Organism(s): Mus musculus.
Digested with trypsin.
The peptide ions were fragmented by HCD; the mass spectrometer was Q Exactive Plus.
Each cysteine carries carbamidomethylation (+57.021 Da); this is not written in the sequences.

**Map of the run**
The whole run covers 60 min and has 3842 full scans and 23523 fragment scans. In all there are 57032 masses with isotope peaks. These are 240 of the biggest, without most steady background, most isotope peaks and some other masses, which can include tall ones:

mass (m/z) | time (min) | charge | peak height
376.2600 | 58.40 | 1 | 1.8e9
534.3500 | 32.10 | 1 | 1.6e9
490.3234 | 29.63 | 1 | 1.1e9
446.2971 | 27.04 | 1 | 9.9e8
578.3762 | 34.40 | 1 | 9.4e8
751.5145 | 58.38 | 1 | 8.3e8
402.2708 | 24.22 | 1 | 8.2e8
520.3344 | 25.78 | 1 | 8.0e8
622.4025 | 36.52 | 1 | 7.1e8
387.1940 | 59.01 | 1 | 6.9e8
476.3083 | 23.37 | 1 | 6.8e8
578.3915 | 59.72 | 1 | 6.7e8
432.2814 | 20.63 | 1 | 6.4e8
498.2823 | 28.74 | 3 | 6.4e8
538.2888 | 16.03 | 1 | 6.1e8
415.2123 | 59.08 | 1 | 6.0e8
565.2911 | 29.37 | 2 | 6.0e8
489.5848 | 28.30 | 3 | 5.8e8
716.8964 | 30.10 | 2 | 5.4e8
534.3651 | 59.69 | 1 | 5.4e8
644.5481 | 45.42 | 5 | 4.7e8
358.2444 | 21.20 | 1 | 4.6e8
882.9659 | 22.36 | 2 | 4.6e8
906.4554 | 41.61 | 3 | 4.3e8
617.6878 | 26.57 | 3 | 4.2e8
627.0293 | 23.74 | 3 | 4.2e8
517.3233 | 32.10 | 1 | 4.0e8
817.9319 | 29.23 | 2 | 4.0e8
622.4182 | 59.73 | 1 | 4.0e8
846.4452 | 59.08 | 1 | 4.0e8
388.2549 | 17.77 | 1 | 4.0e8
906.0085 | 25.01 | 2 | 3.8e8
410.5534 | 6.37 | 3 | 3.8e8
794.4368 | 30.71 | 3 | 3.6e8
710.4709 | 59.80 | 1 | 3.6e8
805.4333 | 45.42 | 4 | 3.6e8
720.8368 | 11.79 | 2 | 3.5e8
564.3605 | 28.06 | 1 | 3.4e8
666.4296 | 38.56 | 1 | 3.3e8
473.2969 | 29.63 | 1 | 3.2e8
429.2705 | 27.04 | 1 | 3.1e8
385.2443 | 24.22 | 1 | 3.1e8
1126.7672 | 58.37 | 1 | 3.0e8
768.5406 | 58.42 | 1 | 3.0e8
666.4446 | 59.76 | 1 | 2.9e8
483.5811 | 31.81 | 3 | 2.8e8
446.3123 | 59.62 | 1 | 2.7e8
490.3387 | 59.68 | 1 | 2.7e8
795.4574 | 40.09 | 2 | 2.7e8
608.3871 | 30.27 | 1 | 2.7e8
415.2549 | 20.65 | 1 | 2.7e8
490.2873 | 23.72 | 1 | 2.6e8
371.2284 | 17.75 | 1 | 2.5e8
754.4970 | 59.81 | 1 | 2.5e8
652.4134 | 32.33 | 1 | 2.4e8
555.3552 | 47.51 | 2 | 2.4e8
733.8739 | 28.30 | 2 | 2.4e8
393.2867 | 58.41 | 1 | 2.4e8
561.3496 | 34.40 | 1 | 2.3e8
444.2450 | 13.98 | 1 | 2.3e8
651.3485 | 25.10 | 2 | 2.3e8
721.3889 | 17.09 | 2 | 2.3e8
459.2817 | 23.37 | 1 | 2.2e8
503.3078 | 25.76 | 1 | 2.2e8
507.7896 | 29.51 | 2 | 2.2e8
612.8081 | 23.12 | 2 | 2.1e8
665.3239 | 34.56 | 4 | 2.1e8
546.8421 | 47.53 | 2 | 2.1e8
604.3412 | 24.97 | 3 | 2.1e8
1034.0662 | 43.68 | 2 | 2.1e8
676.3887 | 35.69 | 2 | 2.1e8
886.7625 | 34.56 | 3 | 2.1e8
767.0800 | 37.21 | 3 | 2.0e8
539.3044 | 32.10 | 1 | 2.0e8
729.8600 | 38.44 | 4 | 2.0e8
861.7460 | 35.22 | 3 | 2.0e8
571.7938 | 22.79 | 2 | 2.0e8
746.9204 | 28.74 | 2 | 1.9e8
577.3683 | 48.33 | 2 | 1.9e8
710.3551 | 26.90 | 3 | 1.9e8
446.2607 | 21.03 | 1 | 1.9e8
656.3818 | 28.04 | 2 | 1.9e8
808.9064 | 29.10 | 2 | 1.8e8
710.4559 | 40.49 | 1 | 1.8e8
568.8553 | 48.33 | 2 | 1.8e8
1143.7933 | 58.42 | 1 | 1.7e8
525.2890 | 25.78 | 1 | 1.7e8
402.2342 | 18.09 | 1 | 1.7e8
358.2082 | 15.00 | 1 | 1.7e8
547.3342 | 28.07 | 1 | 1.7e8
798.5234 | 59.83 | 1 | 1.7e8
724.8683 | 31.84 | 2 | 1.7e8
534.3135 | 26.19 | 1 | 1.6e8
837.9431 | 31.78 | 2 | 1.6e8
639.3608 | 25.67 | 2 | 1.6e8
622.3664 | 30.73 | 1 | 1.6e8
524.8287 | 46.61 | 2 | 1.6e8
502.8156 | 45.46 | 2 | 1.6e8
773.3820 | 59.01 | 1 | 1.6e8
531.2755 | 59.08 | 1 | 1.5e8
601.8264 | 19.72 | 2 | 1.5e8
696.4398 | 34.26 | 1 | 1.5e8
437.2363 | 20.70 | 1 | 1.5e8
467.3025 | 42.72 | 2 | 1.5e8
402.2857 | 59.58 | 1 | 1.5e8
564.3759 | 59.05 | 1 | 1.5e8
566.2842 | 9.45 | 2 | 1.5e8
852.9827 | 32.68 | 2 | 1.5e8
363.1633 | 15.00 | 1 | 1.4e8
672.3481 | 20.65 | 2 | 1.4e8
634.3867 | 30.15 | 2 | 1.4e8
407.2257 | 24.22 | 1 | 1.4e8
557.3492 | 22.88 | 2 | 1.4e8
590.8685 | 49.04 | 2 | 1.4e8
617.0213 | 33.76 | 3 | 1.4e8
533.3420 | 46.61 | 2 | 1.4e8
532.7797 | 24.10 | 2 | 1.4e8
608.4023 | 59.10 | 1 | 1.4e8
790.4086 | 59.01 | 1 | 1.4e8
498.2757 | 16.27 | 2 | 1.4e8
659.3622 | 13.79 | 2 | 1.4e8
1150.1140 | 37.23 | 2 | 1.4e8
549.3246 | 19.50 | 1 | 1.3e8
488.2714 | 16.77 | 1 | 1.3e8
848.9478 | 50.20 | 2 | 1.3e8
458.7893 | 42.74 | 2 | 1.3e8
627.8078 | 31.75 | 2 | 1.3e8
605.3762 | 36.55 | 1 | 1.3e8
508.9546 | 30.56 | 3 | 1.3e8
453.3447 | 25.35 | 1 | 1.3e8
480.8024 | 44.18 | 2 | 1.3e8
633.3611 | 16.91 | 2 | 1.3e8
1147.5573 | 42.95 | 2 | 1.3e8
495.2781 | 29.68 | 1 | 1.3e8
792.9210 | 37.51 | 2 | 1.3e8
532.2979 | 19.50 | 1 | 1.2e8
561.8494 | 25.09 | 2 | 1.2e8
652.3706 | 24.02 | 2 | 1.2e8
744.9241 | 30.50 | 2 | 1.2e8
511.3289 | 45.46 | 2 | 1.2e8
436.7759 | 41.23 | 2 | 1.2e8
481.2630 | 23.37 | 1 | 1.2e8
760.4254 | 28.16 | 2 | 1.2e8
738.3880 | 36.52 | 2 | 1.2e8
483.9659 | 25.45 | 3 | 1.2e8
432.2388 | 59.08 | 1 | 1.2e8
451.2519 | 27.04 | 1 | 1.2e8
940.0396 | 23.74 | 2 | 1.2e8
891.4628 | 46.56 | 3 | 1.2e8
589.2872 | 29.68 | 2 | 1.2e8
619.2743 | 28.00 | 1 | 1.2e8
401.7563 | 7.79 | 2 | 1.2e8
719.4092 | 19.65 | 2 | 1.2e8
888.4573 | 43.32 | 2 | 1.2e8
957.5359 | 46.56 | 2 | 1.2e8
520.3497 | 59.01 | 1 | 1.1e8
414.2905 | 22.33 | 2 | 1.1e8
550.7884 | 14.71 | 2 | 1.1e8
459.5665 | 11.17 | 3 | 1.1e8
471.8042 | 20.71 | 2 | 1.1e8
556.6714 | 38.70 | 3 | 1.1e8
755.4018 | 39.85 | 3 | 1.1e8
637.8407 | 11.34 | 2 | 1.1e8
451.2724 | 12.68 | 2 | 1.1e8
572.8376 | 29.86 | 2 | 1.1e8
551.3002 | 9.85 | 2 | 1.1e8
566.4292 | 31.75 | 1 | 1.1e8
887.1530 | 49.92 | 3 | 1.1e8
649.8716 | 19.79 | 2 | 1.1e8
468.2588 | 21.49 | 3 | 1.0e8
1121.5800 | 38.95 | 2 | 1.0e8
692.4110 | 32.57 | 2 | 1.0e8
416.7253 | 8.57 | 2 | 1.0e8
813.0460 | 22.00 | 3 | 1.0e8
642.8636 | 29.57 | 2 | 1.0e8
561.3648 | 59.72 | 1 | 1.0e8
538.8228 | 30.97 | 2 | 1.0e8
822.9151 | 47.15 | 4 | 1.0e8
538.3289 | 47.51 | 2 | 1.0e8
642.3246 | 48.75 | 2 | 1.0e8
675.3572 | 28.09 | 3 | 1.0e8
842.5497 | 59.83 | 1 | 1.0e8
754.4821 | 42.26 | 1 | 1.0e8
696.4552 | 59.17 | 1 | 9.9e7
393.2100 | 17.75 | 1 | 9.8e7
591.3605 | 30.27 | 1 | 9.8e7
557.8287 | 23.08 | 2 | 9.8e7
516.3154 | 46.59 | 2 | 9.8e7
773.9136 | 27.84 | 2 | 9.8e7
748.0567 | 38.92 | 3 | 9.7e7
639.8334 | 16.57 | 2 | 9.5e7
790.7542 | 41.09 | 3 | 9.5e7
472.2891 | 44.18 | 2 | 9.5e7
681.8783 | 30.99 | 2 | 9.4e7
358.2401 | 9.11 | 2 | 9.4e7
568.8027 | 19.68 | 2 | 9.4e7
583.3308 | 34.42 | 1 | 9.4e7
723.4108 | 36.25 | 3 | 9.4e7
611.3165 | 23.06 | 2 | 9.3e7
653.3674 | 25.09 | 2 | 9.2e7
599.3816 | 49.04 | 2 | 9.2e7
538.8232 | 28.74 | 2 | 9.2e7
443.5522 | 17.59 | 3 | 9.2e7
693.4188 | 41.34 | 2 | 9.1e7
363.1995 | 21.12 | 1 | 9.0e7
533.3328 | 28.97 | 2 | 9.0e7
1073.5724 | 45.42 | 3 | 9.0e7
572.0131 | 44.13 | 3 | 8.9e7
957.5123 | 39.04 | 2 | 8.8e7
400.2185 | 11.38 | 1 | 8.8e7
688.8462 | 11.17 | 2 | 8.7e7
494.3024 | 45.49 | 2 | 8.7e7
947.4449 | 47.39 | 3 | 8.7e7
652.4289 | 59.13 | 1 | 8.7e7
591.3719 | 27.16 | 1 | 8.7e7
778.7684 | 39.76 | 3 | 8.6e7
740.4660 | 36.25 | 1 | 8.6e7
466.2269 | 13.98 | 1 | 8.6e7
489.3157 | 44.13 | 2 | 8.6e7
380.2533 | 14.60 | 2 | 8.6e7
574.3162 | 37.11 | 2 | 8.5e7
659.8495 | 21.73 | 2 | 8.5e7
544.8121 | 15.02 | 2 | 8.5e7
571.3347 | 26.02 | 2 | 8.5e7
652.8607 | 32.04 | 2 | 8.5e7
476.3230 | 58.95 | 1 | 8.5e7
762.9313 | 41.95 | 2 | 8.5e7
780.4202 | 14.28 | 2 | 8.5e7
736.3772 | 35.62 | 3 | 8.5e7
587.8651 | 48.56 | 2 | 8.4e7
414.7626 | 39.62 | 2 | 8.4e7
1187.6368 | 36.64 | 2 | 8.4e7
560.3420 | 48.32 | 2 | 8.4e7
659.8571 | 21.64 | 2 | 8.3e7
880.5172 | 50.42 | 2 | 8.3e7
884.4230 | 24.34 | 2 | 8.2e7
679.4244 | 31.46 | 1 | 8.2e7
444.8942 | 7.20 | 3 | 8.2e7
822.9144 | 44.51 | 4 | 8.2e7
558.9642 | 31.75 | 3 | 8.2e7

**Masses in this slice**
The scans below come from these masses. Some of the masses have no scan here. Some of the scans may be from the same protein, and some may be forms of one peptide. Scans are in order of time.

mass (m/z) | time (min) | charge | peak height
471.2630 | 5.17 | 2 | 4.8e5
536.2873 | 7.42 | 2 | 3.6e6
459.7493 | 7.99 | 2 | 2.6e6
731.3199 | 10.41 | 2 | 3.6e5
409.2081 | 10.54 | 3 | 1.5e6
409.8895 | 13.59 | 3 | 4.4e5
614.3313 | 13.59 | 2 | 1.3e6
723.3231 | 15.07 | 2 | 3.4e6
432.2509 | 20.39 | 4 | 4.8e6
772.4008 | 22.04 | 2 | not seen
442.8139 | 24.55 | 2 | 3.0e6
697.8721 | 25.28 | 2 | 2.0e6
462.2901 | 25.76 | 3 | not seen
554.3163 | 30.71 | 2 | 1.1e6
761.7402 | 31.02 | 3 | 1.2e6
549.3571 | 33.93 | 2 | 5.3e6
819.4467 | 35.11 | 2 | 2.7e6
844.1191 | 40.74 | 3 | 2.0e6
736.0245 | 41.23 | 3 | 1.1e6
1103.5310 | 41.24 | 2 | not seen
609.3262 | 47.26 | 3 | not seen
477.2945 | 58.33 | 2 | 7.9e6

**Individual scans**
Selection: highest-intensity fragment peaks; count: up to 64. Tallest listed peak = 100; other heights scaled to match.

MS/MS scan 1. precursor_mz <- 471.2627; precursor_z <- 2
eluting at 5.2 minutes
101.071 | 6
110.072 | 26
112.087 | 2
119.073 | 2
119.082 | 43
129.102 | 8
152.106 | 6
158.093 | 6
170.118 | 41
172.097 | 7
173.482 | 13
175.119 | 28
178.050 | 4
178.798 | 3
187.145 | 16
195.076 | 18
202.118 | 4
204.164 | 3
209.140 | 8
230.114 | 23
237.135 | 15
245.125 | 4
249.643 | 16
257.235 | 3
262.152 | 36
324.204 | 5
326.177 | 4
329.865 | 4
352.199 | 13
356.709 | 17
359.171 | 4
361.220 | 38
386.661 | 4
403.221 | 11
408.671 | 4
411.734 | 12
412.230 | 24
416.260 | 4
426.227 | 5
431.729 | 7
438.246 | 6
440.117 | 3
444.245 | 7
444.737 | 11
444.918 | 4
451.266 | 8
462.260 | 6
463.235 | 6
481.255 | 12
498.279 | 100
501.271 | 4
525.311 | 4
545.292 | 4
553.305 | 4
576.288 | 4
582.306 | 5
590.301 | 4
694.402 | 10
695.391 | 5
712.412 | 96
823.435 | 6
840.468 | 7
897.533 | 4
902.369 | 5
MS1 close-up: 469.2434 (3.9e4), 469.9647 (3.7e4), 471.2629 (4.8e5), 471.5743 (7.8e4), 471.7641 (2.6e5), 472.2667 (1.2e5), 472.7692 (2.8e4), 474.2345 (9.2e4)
Candidate peptides:
* TQK[hydroxyisobutyryl]HVSR, probability 0.90
From: Large ribosomal subunit protein eL34 (Rpl34, Q9D1R9)
Labelled peaks: y_4+ 498.279 | y_5+ 712.412 | y_3+ 361.220 | y_2+ 262.152 | y_1+ 175.119 | imm(H) 110.072 | y_6-NH3++ 412.230 | b_2+ 230.114 | y_5++ 356.709 | y_4++ 249.643 | HV internal 237.135 | K[hydroxyisobutyryl]H internal 352.199 | y_4-NH3+ 481.255 | y_6-H2O++ 411.734 | y_5-H2O+ 694.402 | K[hydroxyisobutyryl]HV internal 451.266 | HV-CO internal 209.140 | y_6+ 840.468 | b_3+ 444.245 | imm(Q) 101.071 | y_1-NH3+ 158.093 | precursor-H2O++ 462.260 | y_5-NH3+ 695.391 | K[hydroxyisobutyryl]H-CO internal 324.204 | y_2-NH3+ 245.125 | a_2+ 202.118 | imm(R-NH3) 112.087

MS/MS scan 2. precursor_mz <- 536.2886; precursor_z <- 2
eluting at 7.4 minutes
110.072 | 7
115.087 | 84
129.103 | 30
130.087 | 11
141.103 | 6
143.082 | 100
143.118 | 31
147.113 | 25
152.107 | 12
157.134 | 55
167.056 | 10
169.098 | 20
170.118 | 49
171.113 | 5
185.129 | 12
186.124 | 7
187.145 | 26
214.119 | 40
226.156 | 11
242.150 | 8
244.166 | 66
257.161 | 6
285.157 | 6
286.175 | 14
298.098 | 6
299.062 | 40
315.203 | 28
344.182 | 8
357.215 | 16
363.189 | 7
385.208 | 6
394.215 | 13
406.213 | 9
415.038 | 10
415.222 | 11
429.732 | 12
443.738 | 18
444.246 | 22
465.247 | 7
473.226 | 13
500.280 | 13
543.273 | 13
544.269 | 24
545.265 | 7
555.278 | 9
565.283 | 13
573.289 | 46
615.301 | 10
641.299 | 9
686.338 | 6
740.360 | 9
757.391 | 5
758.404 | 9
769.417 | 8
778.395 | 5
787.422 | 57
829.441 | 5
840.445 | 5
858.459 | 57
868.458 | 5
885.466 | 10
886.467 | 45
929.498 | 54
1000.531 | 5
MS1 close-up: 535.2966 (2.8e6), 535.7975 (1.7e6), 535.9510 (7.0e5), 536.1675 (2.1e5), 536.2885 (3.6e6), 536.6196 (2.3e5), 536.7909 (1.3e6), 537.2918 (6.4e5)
Candidate peptides:
* AAAAK[hydroxyisobutyryl]EEAPK, probability 0.90
From: Brain acid soluble protein 1 (Basp1, Q91XV3)
Labelled peaks: b_2+ 143.082 | a_2+ 115.087 | y_2+ 244.166 | y_7+ 858.459 | y_6+ 787.422 | y_8+ 929.498 | y_5+ 573.289 | b_3+ 214.119 | y_1-H2O+ 129.103 | y_3+ 315.203 | y_1+ 147.113 | y_4+ 444.246 | AP internal 169.098 | AAK[hydroxyisobutyryl] internal 357.215 | AK[hydroxyisobutyryl] internal 286.175 | y_6++ 394.215 | K[hydroxyisobutyryl]EE internal 473.226 | y_7++ 429.732 | y_2-H2O+ 226.156 | y_1-NH3+ 130.087 | AK[hydroxyisobutyryl]E internal 415.222 | y_5-H2O+ 555.278 | K[hydroxyisobutyryl]E internal 344.182 | y_6-H2O+ 769.417 | a_3+ 186.124 | y_8++ 465.247 | y_6-H2O++ 385.208 | a_4+ 257.161 | b_4+ 285.157 | AP-CO internal 141.103 | y_9+ 1000.531 | y_7-H2O+ 840.445

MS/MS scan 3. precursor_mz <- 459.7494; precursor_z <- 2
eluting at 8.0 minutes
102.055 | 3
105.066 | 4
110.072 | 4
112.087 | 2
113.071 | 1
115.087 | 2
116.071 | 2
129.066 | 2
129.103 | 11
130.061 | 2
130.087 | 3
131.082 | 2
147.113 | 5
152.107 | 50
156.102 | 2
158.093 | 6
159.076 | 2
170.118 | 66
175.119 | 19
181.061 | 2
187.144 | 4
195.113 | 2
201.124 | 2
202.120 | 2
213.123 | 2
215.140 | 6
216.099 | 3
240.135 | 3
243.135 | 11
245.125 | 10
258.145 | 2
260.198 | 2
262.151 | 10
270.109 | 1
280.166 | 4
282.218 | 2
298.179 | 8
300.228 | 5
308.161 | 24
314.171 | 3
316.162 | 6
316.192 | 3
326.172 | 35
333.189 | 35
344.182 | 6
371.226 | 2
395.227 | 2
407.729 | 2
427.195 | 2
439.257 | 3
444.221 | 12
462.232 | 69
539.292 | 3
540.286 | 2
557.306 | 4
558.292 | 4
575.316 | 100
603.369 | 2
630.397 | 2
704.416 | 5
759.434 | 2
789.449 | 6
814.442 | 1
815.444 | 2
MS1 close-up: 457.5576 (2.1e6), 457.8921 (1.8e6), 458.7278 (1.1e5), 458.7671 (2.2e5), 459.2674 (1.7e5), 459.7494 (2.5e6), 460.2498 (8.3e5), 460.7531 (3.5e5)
Candidate peptides:
* EK[hydroxyisobutyryl]IEASR, probability 0.90
From: ADP-ribosylation factor-like protein 8B (Arl8b, Q9CQW2)
Labelled peaks: y_5+ 575.316 | y_4+ 462.232 | y_3+ 333.189 | b_2-H2O+ 326.172 | y_1+ 175.119 | y_4-H2O+ 444.221 | IE internal 243.135 | y_2-NH3+ 245.125 | y_2+ 262.151 | y_1-NH3+ 158.093 | b_2+ 344.182 | y_3-NH3+ 316.162 | IE-CO internal 215.140 | y_6+ 789.449 | y_5-H2O+ 557.306 | y_5-NH3+ 558.292 | a_1+ 102.055 | b_3-H2O+ 439.257 | IEA internal 314.171 | AS internal 159.076 | AS-CO internal 131.082 | imm(R-NH3) 112.087 | y_6++ 395.227

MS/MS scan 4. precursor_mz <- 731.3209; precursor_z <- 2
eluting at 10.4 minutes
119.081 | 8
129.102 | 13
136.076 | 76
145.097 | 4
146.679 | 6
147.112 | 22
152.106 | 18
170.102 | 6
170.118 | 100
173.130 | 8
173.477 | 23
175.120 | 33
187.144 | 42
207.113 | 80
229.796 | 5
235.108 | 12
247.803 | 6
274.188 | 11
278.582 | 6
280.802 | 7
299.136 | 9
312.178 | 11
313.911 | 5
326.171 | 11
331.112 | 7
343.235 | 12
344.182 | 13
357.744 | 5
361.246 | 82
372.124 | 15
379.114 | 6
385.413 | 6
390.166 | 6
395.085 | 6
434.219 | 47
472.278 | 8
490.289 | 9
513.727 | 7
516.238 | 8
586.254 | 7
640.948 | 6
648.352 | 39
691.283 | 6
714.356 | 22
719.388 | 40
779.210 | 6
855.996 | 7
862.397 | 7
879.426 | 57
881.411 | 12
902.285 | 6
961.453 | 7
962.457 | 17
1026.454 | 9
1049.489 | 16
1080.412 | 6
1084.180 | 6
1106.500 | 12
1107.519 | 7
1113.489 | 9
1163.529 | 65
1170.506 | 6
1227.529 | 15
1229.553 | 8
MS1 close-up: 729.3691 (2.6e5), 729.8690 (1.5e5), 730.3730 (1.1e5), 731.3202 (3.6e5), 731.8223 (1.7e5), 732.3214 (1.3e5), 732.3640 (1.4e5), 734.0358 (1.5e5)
Candidate peptides:
* AYGGSM[Oxidation]CAK[hydroxyisobutyryl]CVR, probability 0.90
From: Large ribosomal subunit protein eL34 (Rpl34, Q9D1R9)
Labelled peaks: a_2+ 207.113 | imm(Y) 136.076 | y_10-CH4SO+ 1163.529 | y_6+ 879.426 | y_3+ 434.219 | y_5+ 719.388 | y_4+ 648.352 | y_1+ 175.120 | y_7-CH4SO+ 962.457 | y_8-CH4SO+ 1049.489 | y_10+ 1227.529 | b_2+ 235.108 | y_2+ 274.188 | y_7+ 1026.454 | y_8+ 1113.489 | y_7++ 513.727 | y_6-NH3+ 862.397 | y_9+ 1170.506 | M[Oxidation]CA internal 379.114

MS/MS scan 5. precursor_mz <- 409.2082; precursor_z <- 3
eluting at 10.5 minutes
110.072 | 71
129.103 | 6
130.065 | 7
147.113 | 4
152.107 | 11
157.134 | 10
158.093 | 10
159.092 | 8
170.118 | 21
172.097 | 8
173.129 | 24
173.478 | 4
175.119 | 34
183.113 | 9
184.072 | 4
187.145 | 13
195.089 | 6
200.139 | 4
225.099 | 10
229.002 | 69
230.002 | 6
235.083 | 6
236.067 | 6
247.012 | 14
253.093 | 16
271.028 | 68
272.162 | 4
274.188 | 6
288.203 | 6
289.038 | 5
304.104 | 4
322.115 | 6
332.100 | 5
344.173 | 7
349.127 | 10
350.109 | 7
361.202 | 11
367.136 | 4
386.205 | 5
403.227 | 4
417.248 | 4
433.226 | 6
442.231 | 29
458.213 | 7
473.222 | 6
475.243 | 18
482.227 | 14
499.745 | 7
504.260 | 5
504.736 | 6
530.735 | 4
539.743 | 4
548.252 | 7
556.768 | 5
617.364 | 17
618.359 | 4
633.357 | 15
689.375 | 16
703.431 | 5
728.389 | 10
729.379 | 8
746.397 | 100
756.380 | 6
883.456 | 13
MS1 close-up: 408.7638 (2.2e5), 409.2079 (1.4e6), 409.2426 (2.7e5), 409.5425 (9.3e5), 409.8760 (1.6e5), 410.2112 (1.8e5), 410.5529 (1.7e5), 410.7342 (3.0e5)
Candidate peptides:
* LNDHGK[hydroxyisobutyryl]NWR, probability 0.90
From: Epsin-1 (Epn1, Q80VP1) (or a close relative)
Labelled peaks: y_5+ 746.397 | imm(H) 110.072 | y_1+ 175.119 | y_6++ 442.231 | y_3+ 475.243 | DH internal 253.093 | y_4+ 689.375 | y_6+ 883.456 | y_2+ 361.202 | DH-CO internal 225.099 | y_1-NH3+ 158.093 | imm(W) 159.092 | y_8-NH3++ 548.252 | y_2-NH3+ 344.173 | y_7++ 499.745 | y_3-NH3+ 458.213 | HG internal 195.089 | GK[hydroxyisobutyryl]N internal 386.205 | y_8++ 556.768 | a_2+ 200.139 | GK[hydroxyisobutyryl] internal 272.162 | NDH internal 367.136

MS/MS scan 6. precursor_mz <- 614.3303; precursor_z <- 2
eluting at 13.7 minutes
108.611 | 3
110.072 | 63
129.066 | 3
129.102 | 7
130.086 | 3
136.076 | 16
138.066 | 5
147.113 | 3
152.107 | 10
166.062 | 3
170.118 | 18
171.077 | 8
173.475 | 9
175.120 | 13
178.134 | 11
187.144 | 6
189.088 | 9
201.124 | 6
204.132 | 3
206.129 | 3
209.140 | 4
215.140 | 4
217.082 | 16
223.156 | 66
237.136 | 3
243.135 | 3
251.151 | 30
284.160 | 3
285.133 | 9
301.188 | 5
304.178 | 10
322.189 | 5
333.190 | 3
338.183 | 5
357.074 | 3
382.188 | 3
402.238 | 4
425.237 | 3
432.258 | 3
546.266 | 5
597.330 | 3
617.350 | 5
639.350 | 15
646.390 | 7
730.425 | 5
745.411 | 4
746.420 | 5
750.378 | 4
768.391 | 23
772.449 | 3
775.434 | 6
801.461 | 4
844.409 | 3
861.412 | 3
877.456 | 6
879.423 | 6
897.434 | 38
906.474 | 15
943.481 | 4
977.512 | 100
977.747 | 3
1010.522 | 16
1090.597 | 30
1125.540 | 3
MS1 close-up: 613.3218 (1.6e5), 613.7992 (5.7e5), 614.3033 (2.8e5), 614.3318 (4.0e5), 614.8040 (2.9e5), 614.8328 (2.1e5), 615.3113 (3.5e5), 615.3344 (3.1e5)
Candidate peptides:
* HIAMEK[hydroxyisobutyryl]VASR, probability 0.90
From: Immunoglobulin superfamily member 8 (Igsf8, Q8R366)
Labelled peaks: y_8+ 977.512 | a_2+ 223.156 | imm(H) 110.072 | y_9+ 1090.597 | b_2+ 251.151 | y_7+ 906.474 | y_1+ 175.120 | b_3-H2O+ 304.178 | y_5+ 646.390 | b_7-H2O+ 877.456 | y_6+ 775.434 | b_3+ 322.189 | y_3+ 333.190 | y_4+ 432.258

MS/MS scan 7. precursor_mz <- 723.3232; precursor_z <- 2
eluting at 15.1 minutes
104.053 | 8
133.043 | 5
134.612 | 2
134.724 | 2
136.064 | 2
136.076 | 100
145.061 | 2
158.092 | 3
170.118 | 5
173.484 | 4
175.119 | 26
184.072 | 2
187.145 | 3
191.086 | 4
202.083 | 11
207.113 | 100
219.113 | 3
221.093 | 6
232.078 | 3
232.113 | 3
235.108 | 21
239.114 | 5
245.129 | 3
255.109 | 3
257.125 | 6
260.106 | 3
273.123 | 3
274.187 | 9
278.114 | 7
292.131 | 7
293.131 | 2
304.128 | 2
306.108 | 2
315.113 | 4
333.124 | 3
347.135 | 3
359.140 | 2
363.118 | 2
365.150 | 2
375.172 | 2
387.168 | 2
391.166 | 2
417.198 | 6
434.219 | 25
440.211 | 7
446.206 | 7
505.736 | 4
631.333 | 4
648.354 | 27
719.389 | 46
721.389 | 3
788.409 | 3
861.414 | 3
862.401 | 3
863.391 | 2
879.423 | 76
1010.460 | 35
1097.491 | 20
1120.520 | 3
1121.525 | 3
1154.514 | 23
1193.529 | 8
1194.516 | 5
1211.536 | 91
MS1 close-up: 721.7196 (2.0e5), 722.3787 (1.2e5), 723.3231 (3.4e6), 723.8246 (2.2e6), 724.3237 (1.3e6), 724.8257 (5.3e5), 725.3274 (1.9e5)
Relative to scan 4, the neutral mass is about 16.00 Da lighter. Recurring here: scan 4's b_2+, y_1+, y_2+, y_3+, y_4+, y_5+ and y_6+. Shifted by that mass, divided by the ion's charge: that scan's y_7+ to 1010.460, y_7++ to 505.736, y_8+ to 1097.491, y_9+ to 1154.514, y_10+ to 1211.536.
Candidate peptides:
* AYGGSMCAK[hydroxyisobutyryl]CVR, probability 0.90
From: Large ribosomal subunit protein eL34 (Rpl34, Q9D1R9)
Labelled peaks: a_2+ 207.113 | imm(Y) 136.076 | y_10+ 1211.536 | y_6+ 879.423 | y_5+ 719.389 | y_7+ 1010.460 | y_4+ 648.354 | y_1+ 175.119 | y_3+ 434.219 | y_9+ 1154.514 | b_2+ 235.108 | y_8+ 1097.491 | GGS internal 202.083 | y_2+ 274.187 | y_10-H2O+ 1193.529 | imm(M) 104.053 | CAK[hydroxyisobutyryl] internal 446.206 | b_3+ 292.131 | YGG internal 278.114 | y_6++ 440.211 | YG internal 221.093 | y_10-NH3+ 1194.516 | imm(C(cam)) 133.043 | y_7++ 505.736 | y_6-NH3+ 862.401 | CV internal 260.106 | GGSM internal 333.124 | CV-CO internal 232.113 | y_1-NH3+ 158.092 | CA internal 232.078 | GGS-H2O internal 184.072 | K[hydroxyisobutyryl]C internal 375.172 | MCA internal 363.118 | GS internal 145.061

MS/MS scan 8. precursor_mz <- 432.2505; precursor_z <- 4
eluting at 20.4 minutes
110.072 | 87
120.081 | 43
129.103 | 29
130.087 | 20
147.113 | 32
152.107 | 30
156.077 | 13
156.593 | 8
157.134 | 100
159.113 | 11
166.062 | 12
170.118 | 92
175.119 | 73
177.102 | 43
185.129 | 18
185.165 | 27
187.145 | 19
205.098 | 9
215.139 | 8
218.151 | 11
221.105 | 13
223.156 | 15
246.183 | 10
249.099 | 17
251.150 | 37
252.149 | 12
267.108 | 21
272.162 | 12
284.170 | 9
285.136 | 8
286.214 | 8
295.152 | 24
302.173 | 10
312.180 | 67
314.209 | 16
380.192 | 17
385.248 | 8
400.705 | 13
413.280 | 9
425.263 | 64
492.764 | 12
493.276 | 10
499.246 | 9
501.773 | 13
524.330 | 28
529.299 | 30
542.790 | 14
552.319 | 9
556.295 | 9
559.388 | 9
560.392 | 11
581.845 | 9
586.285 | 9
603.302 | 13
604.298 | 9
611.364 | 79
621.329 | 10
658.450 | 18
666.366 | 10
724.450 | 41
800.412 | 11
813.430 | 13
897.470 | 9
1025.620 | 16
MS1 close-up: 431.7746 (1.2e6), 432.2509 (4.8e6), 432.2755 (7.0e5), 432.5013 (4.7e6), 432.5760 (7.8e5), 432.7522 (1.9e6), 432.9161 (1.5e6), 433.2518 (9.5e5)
Candidate peptides:
* ALEHLHSK[hydroxyisobutyryl]LSVIHR, probability 0.85
From: Dual specificity mitogen-activated protein kinase kinase 6 (Map2k6, P70236) (or a close relative)
Labelled peaks: a_2+ 157.134 | imm(H) 110.072 | y_5+ 611.364 | y_1+ 175.119 | y_2+ 312.180 | y_3+ 425.263 | y_6+ 724.450 | HL internal 251.150 | y_4+ 524.330 | y_2-NH3+ 295.152 | EH internal 267.108 | b_2+ 185.129 | EH-H2O internal 249.099 | LEH internal 380.192 | y_8+ 1025.620 | HL-CO internal 223.156 | b_8++ 501.773 | b_8-H2O++ 492.764 | LEHL internal 493.276 | SK[hydroxyisobutyryl] internal 302.173 | y_13+++ 552.319 | LSVI internal 413.280 | y_9++ 581.845 | y_2++ 156.593

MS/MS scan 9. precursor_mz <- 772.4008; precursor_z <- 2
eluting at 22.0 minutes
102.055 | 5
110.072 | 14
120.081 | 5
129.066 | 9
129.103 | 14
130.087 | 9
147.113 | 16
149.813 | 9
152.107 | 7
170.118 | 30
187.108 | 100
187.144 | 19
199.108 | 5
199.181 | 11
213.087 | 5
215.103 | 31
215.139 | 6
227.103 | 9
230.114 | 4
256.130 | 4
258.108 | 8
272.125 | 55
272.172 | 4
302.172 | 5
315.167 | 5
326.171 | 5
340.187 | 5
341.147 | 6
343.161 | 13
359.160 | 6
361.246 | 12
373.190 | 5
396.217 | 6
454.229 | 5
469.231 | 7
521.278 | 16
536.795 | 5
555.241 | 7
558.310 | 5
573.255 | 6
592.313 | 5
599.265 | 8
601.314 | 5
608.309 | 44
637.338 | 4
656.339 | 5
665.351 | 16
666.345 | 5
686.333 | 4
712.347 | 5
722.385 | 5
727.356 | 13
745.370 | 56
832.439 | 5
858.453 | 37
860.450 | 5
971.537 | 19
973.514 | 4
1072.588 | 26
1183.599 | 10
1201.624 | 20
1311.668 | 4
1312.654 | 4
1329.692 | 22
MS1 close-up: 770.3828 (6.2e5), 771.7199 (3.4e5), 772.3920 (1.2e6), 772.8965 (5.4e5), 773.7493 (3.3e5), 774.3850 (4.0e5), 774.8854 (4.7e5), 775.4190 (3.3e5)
Candidate peptides:
* DVGAETLLHSCK[hydroxyisobutyryl]K, probability 0.90
From: Cytosolic non-specific dipeptidase (Cndp2, Q9D1A2)
Labelled peaks: a_2+ 187.108 | y_5+ 745.370 | b_3+ 272.125 | y_4+ 608.309 | y_6+ 858.453 | b_2+ 215.103 | y_8+ 1072.588 | y_11+ 1329.692 | y_9+ 1201.624 | y_7+ 971.537 | TL-CO internal 187.144 | y_3+ 521.278 | y_1+ 147.113 | y_11++ 665.351 | y_1-H2O+ 129.103 | imm(H) 110.072 | b_4+ 343.161 | y_5-H2O+ 727.356 | y_2+ 361.246 | y_1-NH3+ 130.087 | GA internal 129.066 | GAE internal 258.108 | HSCK[hydroxyisobutyryl] internal 599.265 | b_6-H2O+ 555.241 | b_6+ 573.255 | GAET internal 359.160 | TL internal 215.139 | y_8++ 536.795 | y_11-H2O++ 656.339 | imm(E) 102.055 | y_9++ 601.314 | y_9-H2O++ 592.313 | a_4+ 315.167 | b_7+ 686.333 | y_11-NH3+ 1312.654 | y_11-H2O+ 1311.668

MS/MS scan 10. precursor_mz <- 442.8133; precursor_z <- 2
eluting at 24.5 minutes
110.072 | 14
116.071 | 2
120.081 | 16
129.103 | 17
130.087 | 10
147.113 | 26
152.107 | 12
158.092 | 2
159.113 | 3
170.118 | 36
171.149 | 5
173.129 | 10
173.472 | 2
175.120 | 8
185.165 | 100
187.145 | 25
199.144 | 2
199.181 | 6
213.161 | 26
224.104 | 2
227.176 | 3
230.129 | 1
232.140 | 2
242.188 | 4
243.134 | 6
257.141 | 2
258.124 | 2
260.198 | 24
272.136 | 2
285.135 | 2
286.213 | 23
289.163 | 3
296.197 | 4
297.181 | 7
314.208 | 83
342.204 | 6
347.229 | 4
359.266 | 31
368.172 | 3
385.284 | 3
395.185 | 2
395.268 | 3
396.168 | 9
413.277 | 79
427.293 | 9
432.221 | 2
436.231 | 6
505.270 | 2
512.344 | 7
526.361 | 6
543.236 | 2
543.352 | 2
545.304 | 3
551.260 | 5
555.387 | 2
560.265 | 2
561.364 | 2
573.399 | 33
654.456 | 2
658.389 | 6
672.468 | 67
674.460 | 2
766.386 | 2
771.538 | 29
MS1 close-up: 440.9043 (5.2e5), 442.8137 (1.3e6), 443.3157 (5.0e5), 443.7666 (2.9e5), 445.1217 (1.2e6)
Candidate peptides:
* IVVK[hydroxyisobutyryl]VLK, probability 0.90
From: Large ribosomal subunit protein eL34 (Rpl34, Q9D1R9) (or a close relative)
Labelled peaks: a_2+ 185.165 | VK[hydroxyisobutyryl] internal 314.208 | VVK[hydroxyisobutyryl] internal 413.277 | y_5+ 672.468 | y_4+ 573.399 | y_3+ 359.266 | y_6+ 771.538 | b_2+ 213.161 | y_1+ 147.113 | y_2+ 260.198 | VK[hydroxyisobutyryl]-CO internal 286.213 | y_1-H2O+ 129.103 | y_1-NH3+ 130.087 | K[hydroxyisobutyryl]VL internal 427.293 | VVK[hydroxyisobutyryl]V internal 512.344 | b_4+ 526.361 | VV-CO internal 171.149 | y_2-H2O+ 242.188 | VV internal 199.144 | y_4-H2O+ 555.387

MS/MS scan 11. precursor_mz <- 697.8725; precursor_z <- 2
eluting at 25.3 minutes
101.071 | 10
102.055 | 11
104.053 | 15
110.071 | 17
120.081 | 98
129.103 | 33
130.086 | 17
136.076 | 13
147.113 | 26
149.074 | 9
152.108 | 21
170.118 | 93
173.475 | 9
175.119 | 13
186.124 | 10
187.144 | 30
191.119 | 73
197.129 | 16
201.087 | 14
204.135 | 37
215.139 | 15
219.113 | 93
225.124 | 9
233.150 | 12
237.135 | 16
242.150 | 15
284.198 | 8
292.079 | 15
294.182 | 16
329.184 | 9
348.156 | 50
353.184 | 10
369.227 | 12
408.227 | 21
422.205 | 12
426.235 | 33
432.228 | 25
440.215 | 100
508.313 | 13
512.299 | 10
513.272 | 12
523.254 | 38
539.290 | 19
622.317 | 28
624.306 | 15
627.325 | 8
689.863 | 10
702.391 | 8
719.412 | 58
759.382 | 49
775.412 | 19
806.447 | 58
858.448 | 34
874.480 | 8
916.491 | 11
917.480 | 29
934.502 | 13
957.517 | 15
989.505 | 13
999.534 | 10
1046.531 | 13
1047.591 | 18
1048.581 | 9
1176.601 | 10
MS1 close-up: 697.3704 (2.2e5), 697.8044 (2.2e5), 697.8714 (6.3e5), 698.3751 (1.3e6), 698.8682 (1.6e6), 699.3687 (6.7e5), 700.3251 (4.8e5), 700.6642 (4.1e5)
Candidate peptides:
* FAELQSPNK[hydroxyisobutyryl]FK, probability 0.90
From: Cytosolic non-specific dipeptidase (Cndp2, Q9D1A2)
Labelled peaks: imm(F) 120.081 | b_2+ 219.113 | a_2+ 191.119 | y_5+ 719.412 | y_6+ 806.447 | b_3+ 348.156 | y_1-H2O+ 129.103 | PNK[hydroxyisobutyryl] internal 426.235 | y_7-NH3+ 917.480 | y_1+ 147.113 | y_8+ 1047.591 | y_1-NH3+ 130.086 | y_2+ 294.182 | y_3+ 508.313 | y_7+ 934.502 | SPNK[hydroxyisobutyryl] internal 513.272 | imm(E) 102.055 | y_7-H2O+ 916.491 | imm(Q) 101.071 | LQS internal 329.184 | y_5-NH3+ 702.391

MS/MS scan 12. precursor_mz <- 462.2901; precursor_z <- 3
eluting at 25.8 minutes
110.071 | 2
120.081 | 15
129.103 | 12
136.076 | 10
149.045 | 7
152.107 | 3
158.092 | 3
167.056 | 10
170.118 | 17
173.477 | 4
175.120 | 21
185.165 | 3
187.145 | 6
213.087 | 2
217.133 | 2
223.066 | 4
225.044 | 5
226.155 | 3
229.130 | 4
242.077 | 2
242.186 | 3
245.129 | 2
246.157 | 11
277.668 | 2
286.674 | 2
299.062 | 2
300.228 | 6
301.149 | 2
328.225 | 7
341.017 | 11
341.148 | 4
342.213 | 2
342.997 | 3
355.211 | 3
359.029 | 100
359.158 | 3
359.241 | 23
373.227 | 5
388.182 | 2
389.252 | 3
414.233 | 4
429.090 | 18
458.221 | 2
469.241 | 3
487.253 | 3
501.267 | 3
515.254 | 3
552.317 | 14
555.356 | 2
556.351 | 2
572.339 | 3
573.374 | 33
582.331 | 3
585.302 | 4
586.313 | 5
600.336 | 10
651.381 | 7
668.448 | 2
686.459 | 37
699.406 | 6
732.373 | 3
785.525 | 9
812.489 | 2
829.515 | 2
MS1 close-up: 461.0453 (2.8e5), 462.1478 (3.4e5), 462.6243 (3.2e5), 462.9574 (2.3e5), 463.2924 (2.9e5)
Candidate peptides:
* LKGDSVVLK[hydroxyisobutyryl]IAR, probability 0.90
From: Immunoglobulin superfamily member 8 (Igsf8, Q8R366)
Labelled peaks: y_5+ 686.459 | y_4+ 573.374 | y_3+ 359.241 | y_1+ 175.120 | y_2+ 246.157 | b_6+ 600.336 | y_6+ 785.525 | b_7+ 699.406 | y_2-NH3+ 229.130 | b_4+ 414.233 | y_1-NH3+ 158.092 | y_10++ 572.339 | b_5+ 501.267 | b_2+ 242.186 | GDSV internal 359.158 | b_6-H2O+ 582.331 | y_4-NH3+ 556.351 | KGDS internal 388.182 | KGD internal 301.149 | b_8+ 812.489 | y_3-NH3+ 342.213

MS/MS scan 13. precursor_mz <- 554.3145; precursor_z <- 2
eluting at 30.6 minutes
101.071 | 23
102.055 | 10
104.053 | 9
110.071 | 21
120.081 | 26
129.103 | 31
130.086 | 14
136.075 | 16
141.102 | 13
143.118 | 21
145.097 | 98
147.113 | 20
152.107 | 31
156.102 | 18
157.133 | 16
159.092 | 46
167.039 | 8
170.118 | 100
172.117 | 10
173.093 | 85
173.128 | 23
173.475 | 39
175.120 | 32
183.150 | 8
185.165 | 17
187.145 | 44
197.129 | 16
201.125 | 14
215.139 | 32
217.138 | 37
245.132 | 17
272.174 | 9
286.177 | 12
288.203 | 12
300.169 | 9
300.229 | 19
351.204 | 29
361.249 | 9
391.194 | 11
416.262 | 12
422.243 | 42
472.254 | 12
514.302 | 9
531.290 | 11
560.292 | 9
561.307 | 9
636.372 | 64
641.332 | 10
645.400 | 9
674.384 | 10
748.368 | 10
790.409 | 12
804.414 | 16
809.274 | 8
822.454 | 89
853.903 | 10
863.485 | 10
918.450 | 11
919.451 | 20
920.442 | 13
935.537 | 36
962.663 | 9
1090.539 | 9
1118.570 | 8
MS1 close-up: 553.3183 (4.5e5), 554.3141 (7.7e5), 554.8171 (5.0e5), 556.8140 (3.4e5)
Candidate peptides:
* TALWK[hydroxyisobutyryl]AGFK, probability 0.90
From: Brefeldin A-inhibited guanine nucleotide-exchange protein 1 (Arfgef1, G3X9K3)
Labelled peaks: a_2+ 145.097 | y_6+ 822.454 | b_2+ 173.093 | y_5+ 636.372 | imm(W) 159.092 | y_4+ 422.243 | y_7+ 935.537 | y_1-H2O+ 129.103 | y_3+ 351.204 | imm(F) 120.081 | y_1+ 147.113 | y_1-NH3+ 130.086 | b_4+ 472.254 | b_3+ 286.177 | LWK[hydroxyisobutyryl] internal 514.302

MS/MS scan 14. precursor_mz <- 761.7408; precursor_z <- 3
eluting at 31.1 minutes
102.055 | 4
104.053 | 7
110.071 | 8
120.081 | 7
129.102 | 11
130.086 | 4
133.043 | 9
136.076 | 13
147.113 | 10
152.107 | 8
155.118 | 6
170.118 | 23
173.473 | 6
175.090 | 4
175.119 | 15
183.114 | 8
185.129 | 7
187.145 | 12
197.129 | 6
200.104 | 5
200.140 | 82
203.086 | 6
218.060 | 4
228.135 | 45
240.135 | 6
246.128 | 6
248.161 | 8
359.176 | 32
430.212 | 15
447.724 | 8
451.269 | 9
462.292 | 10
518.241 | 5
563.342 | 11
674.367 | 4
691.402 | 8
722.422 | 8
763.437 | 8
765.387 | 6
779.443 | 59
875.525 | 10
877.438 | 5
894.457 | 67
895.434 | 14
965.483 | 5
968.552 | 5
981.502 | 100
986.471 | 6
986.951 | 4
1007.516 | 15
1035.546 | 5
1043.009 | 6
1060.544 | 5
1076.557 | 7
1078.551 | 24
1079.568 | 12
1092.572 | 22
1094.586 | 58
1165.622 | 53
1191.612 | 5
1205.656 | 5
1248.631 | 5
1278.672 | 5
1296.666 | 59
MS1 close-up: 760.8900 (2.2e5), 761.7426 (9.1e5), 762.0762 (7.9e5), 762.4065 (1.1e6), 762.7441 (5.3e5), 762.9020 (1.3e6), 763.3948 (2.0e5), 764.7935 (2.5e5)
Candidate peptides:
* LTVHEGQELALGCLAQTK[hydroxyisobutyryl]TK, probability 0.90
From: Immunoglobulin superfamily member 8 (Igsf8, Q8R366)
Labelled peaks: b_10+ 1078.551 | y_9+ 1092.572 | b_9+ 1007.516 | a_2+ 187.145 | y_4+ 563.342 | y_1-H2O+ 129.102 | y_1+ 147.113 | y_7+ 875.525 | y_3+ 462.292 | imm(C(cam)) 133.043 | b_4+ 451.269 | y_5+ 691.402 | imm(H) 110.071 | b_8++ 447.724 | y_2+ 248.161 | y_19-H2O++ 1076.557 | b_7+ 765.387 | b_2-H2O+ 197.129 | y_10+ 1205.656 | y_8+ 1035.546 | b_10-H2O+ 1060.544 | y_1-NH3+ 130.086 | imm(E) 102.055 | y_5-NH3+ 674.367

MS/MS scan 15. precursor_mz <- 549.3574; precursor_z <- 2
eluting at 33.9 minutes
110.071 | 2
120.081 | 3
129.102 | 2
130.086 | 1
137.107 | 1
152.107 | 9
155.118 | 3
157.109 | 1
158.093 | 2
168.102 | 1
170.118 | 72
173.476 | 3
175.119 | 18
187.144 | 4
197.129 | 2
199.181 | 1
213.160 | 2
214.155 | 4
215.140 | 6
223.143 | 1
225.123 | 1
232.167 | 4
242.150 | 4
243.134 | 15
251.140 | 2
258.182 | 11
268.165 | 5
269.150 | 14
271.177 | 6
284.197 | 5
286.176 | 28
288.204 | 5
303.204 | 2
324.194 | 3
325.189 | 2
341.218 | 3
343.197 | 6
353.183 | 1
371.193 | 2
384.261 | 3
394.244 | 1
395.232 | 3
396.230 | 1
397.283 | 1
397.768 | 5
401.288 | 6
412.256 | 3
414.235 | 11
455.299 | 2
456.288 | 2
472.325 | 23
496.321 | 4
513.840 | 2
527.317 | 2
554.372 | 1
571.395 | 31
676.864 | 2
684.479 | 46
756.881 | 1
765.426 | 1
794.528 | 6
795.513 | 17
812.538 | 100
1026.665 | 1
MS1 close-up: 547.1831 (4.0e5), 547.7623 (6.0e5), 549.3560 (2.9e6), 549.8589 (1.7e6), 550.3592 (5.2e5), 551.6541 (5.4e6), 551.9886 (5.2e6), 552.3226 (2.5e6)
Candidate peptides:
* AK[hydroxyisobutyryl]QLVALLR, probability 0.90
From: Epsin-1 (Epn1, Q80VP1)
Labelled peaks: y_7+ 812.538 | y_6+ 684.479 | y_5+ 571.395 | b_2+ 286.176 | y_4+ 472.325 | y_1+ 175.119 | y_7-NH3+ 795.513 | b_2-NH3+ 269.150 | b_3+ 414.235 | a_2+ 258.182 | K[hydroxyisobutyryl]Q internal 343.197 | y_3+ 401.288 | y_2-NH3+ 271.177 | LVA internal 284.197 | y_2+ 288.204 | b_2-H2O+ 268.165 | QL internal 242.150 | QL-CO internal 214.155 | QLV internal 341.218 | QLVA internal 412.256 | y_3-NH3+ 384.261 | b_4+ 527.317 | y_4-NH3+ 455.299 | y_8++ 513.840 | y_1-NH3+ 158.093 | LV internal 213.160 | y_8+ 1026.665 | y_1-H2O+ 157.109 | LVAL internal 397.283 | y_5-NH3+ 554.372 | b_3-H2O+ 396.230

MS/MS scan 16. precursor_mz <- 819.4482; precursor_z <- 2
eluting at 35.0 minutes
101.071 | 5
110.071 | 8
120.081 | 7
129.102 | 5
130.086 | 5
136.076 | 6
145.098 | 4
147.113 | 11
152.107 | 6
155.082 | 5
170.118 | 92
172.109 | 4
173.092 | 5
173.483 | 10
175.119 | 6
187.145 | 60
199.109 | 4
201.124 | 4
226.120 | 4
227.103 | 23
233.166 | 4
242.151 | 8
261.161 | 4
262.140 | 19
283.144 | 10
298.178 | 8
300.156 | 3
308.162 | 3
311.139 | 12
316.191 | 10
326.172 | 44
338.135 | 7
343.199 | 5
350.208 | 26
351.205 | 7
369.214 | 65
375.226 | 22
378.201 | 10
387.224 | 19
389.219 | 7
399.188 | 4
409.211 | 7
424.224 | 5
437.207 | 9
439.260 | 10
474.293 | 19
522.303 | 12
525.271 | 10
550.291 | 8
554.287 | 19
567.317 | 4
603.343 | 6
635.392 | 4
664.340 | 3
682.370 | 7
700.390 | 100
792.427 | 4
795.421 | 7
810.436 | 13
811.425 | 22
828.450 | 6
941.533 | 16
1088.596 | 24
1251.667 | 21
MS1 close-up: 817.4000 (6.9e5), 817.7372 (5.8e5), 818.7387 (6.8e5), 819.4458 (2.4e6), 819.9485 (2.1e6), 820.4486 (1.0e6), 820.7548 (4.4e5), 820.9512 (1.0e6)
Candidate peptides:
* ATK[hydroxyisobutyryl]YFLQPEVLDK, probability 0.90
From: Neutral cholesterol ester hydrolase 1 (Nceh1, Q8BLF1)
Labelled peaks: y_6+ 700.390 | b_3-H2O+ 369.214 | PEV internal 326.172 | K[hydroxyisobutyryl]Y-CO internal 350.208 | y_9+ 1088.596 | PE internal 227.103 | y_3+ 375.226 | y_7-NH3+ 811.425 | y_10+ 1251.667 | y_4+ 474.293 | y_2+ 262.140 | PEVLD internal 554.287 | b_3+ 387.224 | y_8+ 941.533 | b_6+ 810.436 | YF internal 311.139 | y_1+ 147.113 | K[hydroxyisobutyryl]YF internal 525.271 | K[hydroxyisobutyryl]Y internal 378.201 | YF-CO internal 283.144 | b_4+ 550.291 | LQ internal 242.151 | FLQ internal 389.219 | imm(F) 120.081 | y_7+ 828.450 | imm(Y) 136.076 | y_5+ 603.343 | y_1-NH3+ 130.086 | y_1-H2O+ 129.102 | b_2-H2O+ 155.082 | b_2+ 173.092 | imm(Q) 101.071 | YFL internal 424.224 | FL internal 261.161 | FL-CO internal 233.166 | PE-CO internal 199.109 | a_2+ 145.098 | QP internal 226.120 | b_6-H2O+ 792.427 | PEV-H2O internal 308.162

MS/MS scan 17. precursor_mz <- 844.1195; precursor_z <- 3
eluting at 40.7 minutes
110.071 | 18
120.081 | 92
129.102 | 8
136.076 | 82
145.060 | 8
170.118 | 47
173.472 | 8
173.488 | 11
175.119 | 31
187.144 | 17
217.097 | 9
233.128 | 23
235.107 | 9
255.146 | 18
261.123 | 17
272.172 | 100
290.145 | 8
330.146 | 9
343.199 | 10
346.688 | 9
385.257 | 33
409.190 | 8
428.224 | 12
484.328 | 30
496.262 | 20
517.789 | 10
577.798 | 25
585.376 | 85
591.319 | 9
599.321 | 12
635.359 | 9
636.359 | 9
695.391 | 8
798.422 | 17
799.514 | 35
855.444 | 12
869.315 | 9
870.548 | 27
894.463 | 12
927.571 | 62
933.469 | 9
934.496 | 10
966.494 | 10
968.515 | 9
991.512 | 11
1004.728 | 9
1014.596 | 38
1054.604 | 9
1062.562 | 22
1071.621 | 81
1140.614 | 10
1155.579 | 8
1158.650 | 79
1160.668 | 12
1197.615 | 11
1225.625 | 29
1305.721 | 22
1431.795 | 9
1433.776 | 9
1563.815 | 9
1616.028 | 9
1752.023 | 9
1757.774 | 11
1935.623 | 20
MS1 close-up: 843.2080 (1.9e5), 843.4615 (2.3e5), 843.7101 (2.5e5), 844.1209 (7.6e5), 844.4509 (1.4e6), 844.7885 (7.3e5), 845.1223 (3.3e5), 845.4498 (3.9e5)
Candidate peptides:
* YPSLSLHGIEGAFSGSGAK[hydroxyisobutyryl]TVIPR, probability 0.90
From: Cytosolic non-specific dipeptidase (Cndp2, Q9D1A2)
Labelled peaks: y_2+ 272.172 | imm(F) 120.081 | y_5+ 585.376 | imm(Y) 136.076 | y_10+ 1071.621 | y_11+ 1158.650 | y_8+ 927.571 | y_9+ 1014.596 | y_6+ 799.514 | y_3+ 385.257 | y_1+ 175.119 | y_4+ 484.328 | b_12+ 1225.625 | y_7+ 870.548 | b_11++ 577.798 | a_2+ 233.128 | y_12+ 1305.721 | imm(H) 110.071 | y_2-NH3+ 255.146 | b_7+ 798.422 | b_2+ 261.123 | b_8++ 428.224 | b_8+ 855.444 | GAK[hydroxyisobutyryl] internal 343.199 | FS-H2O internal 217.097 | b_9+ 968.515 | y_14+ 1433.776 | FS internal 235.107 | b_3-H2O+ 330.146 | y_10-NH3+ 1054.604 | SG internal 145.060

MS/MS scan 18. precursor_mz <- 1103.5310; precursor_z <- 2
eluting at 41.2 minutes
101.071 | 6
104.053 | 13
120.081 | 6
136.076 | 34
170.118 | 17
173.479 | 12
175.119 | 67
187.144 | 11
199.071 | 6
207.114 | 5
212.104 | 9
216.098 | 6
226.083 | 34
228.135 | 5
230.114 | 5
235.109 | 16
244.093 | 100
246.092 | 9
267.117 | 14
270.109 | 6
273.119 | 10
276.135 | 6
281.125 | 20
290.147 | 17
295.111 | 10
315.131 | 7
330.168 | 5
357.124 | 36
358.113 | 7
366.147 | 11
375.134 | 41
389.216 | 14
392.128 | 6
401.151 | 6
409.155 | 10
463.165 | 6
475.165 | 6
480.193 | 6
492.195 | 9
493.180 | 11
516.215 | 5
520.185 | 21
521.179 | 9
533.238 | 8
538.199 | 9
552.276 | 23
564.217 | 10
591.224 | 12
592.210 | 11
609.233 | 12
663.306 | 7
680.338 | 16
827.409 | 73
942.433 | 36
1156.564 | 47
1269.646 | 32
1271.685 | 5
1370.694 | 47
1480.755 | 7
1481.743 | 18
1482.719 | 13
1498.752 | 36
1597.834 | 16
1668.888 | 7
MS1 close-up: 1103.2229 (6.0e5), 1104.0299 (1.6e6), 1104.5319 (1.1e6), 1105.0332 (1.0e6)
Candidate peptides:
* ENMYAVQTLK[hydroxyisobutyryl]DFQYVDR, probability 0.90
From: Epsin-1 (Epn1, Q80VP1)
Labelled peaks: b_2+ 244.093 | y_6+ 827.409 | y_1+ 175.119 | y_8+ 1156.564 | y_10+ 1370.694 | b_3+ 375.134 | y_7+ 942.433 | b_3-H2O+ 357.124 | y_11+ 1498.752 | b_2-H2O+ 226.083 | imm(Y) 136.076 | y_9+ 1269.646 | y_4+ 552.276 | b_4-H2O+ 520.185 | y_11-NH3+ 1481.743 | y_2+ 290.147 | YA internal 235.109 | y_12+ 1597.834 | y_5+ 680.338 | MY-CO internal 267.117 | y_3+ 389.216 | imm(M) 104.053 | b_5-H2O+ 591.224 | b_5+ 609.233 | b_5-NH3+ 592.210 | MYA internal 366.147 | NMY internal 409.155 | MY internal 295.111 | y_2-NH3+ 273.119 | QT-H2O internal 212.104 | b_4-NH3+ 521.179 | b_4+ 538.199 | NM internal 246.092 | y_11-H2O+ 1480.755 | b_3-NH3+ 358.113 | y_5-NH3+ 663.306 | FQ internal 276.135 | NMYA internal 480.193 | a_2+ 216.098 | imm(F) 120.081 | imm(Q) 101.071 | K[hydroxyisobutyryl]D internal 330.168 | YA-CO internal 207.114 | QT internal 230.114 | VQ internal 228.135

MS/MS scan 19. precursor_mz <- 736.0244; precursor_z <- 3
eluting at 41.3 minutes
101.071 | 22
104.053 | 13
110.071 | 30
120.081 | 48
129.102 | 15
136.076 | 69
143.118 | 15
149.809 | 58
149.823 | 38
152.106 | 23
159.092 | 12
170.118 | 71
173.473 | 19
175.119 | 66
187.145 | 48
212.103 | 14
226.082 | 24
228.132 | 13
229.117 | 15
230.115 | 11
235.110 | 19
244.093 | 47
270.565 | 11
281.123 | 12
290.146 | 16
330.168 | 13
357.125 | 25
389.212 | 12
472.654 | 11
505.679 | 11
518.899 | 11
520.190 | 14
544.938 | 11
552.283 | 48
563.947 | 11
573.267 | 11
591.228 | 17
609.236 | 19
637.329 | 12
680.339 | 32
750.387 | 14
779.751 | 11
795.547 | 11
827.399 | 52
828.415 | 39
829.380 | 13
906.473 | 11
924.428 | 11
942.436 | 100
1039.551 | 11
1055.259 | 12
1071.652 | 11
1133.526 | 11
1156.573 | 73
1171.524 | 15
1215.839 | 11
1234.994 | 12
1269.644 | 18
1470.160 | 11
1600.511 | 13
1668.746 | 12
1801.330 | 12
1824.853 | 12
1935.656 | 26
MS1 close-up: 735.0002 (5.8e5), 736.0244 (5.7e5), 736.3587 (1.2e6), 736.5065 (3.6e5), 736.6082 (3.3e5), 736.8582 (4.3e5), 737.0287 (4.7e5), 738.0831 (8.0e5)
The same neutral mass as scan 18, in a different charge state and at about the same time. The peaks in common include scan 18's y_2+, y_3+, y_4+, y_5+, y_6+, y_7+, y_8+ and y_9+.
Candidate peptides:
* ENMYAVQTLK[hydroxyisobutyryl]DFQYVDR, probability 0.90
From: Epsin-1 (Epn1, Q80VP1)
Labelled peaks: y_7+ 942.436 | y_8+ 1156.573 | imm(Y) 136.076 | y_1+ 175.119 | y_6+ 827.399 | y_4+ 552.283 | imm(F) 120.081 | b_2+ 244.093 | y_5+ 680.339 | b_3-H2O+ 357.125 | b_2-H2O+ 226.082 | imm(Q) 101.071 | YA internal 235.110 | b_5+ 609.236 | y_9+ 1269.644 | b_5-H2O+ 591.228 | y_2+ 290.146 | b_4-H2O+ 520.190 | QT-H2O internal 212.103 | K[hydroxyisobutyryl]D internal 330.168 | imm(M) 104.053 | y_3+ 389.212 | y_7-H2O+ 924.428 | QT internal 230.115

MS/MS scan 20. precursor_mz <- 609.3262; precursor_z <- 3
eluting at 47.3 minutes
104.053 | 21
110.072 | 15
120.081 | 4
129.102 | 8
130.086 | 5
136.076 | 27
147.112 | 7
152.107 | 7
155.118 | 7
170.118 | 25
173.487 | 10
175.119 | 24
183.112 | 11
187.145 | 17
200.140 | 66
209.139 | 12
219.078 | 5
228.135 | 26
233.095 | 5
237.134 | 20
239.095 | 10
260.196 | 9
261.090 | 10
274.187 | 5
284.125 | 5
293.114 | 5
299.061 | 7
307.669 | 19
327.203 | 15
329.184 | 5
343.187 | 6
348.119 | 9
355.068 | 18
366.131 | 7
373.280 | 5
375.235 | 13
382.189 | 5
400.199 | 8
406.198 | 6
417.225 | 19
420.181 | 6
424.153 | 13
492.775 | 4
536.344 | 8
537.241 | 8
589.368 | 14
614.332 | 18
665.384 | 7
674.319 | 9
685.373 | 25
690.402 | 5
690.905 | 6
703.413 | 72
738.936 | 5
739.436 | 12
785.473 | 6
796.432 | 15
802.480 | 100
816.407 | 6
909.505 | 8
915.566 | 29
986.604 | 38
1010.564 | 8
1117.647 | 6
Candidate peptides:
* HVYK[hydroxyisobutyryl]AMTLMEYLIK, probability 0.90
From: Epsin-1 (Epn1, Q80VP1)
Labelled peaks: imm(Y) 136.076 | b_5+ 685.373 | imm(M) 104.053 | b_2+ 237.134 | b_4++ 307.669 | b_4+ 614.332 | y_3++ 187.145 | y_6+ 796.432 | imm(H) 110.072 | MEY internal 424.153 | a_2+ 209.139 | y_2+ 260.196 | y_1-H2O+ 129.102 | y_4+ 536.344 | LMEY internal 537.241 | y_7+ 909.505 | b_3+ 400.199 | y_8+ 1010.564 | y_1+ 147.112 | y_5+ 665.384 | b_5++ 343.187 | EYL internal 406.198 | b_6+ 816.407 | b_3-H2O+ 382.189 | y_1-NH3+ 130.086 | y_3+ 373.280

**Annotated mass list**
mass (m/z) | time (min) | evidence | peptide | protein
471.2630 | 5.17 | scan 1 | TQK[hydroxyisobutyryl]HVSR | Rpl34
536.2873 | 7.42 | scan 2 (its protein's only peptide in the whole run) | AAAAK[hydroxyisobutyryl]EEAPK | Basp1 (rests on one peptide)
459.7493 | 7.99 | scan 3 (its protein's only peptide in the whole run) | EK[hydroxyisobutyryl]IEASR | Arl8b (rests on one peptide)
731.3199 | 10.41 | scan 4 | AYGGSM[Oxidation]CAK[hydroxyisobutyryl]CVR | Rpl34
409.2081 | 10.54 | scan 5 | LNDHGK[hydroxyisobutyryl]NWR | Epn1 (or a close relative)
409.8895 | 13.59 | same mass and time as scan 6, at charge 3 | HIAMEK[hydroxyisobutyryl]VASR | Igsf8
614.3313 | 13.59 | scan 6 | HIAMEK[hydroxyisobutyryl]VASR | Igsf8
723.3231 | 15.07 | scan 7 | AYGGSMCAK[hydroxyisobutyryl]CVR | Rpl34
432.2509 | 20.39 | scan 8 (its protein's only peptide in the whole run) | ALEHLHSK[hydroxyisobutyryl]LSVIHR | Map2k6 (or a close relative) (rests on one peptide)
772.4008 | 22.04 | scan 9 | DVGAETLLHSCK[hydroxyisobutyryl]K | Cndp2
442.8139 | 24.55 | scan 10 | IVVK[hydroxyisobutyryl]VLK | Rpl34 (or a close relative)
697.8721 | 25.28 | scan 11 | FAELQSPNK[hydroxyisobutyryl]FK | Cndp2
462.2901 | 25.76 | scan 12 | LKGDSVVLK[hydroxyisobutyryl]IAR | Igsf8
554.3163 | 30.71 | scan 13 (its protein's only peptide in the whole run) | TALWK[hydroxyisobutyryl]AGFK | Arfgef1 (rests on one peptide)
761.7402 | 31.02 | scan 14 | LTVHEGQELALGCLAQTK[hydroxyisobutyryl]TK | Igsf8
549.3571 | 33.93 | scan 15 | AK[hydroxyisobutyryl]QLVALLR | Epn1
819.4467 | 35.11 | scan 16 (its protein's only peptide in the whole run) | ATK[hydroxyisobutyryl]YFLQPEVLDK | Nceh1 (rests on one peptide)
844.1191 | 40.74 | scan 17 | YPSLSLHGIEGAFSGSGAK[hydroxyisobutyryl]TVIPR | Cndp2
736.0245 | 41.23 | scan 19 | ENMYAVQTLK[hydroxyisobutyryl]DFQYVDR | Epn1
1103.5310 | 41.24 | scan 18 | ENMYAVQTLK[hydroxyisobutyryl]DFQYVDR | Epn1
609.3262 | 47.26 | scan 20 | HVYK[hydroxyisobutyryl]AMTLMEYLIK | Epn1
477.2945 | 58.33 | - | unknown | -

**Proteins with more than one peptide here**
- Scans 1, 4, 7 and 10: 3 peptides of Large ribosomal subunit protein eL34 (Rpl34, Q9D1R9). These scans cover residues 70-88 and 102-108 of its 117 residues. 1 of the peptides could also come from a close relative.
- Scans 5, 15, 18, 19 and 20: 4 peptides of Epsin-1 (Epn1, Q80VP1). These scans cover residues 64-86, 98-114 and 127-135 of its 575 residues. 1 of the peptides could also come from a close relative.
- Scans 6, 12 and 14: 3 peptides of Immunoglobulin superfamily member 8 (Igsf8, Q8R366). These scans cover residues 103-114, 172-191 and 376-385 of its 611 residues.
- Scans 9, 11 and 17: 3 peptides of Cytosolic non-specific dipeptidase (Cndp2, Q9D1A2). These scans cover residues 290-302, 311-334 and 365-375 of its 475 residues.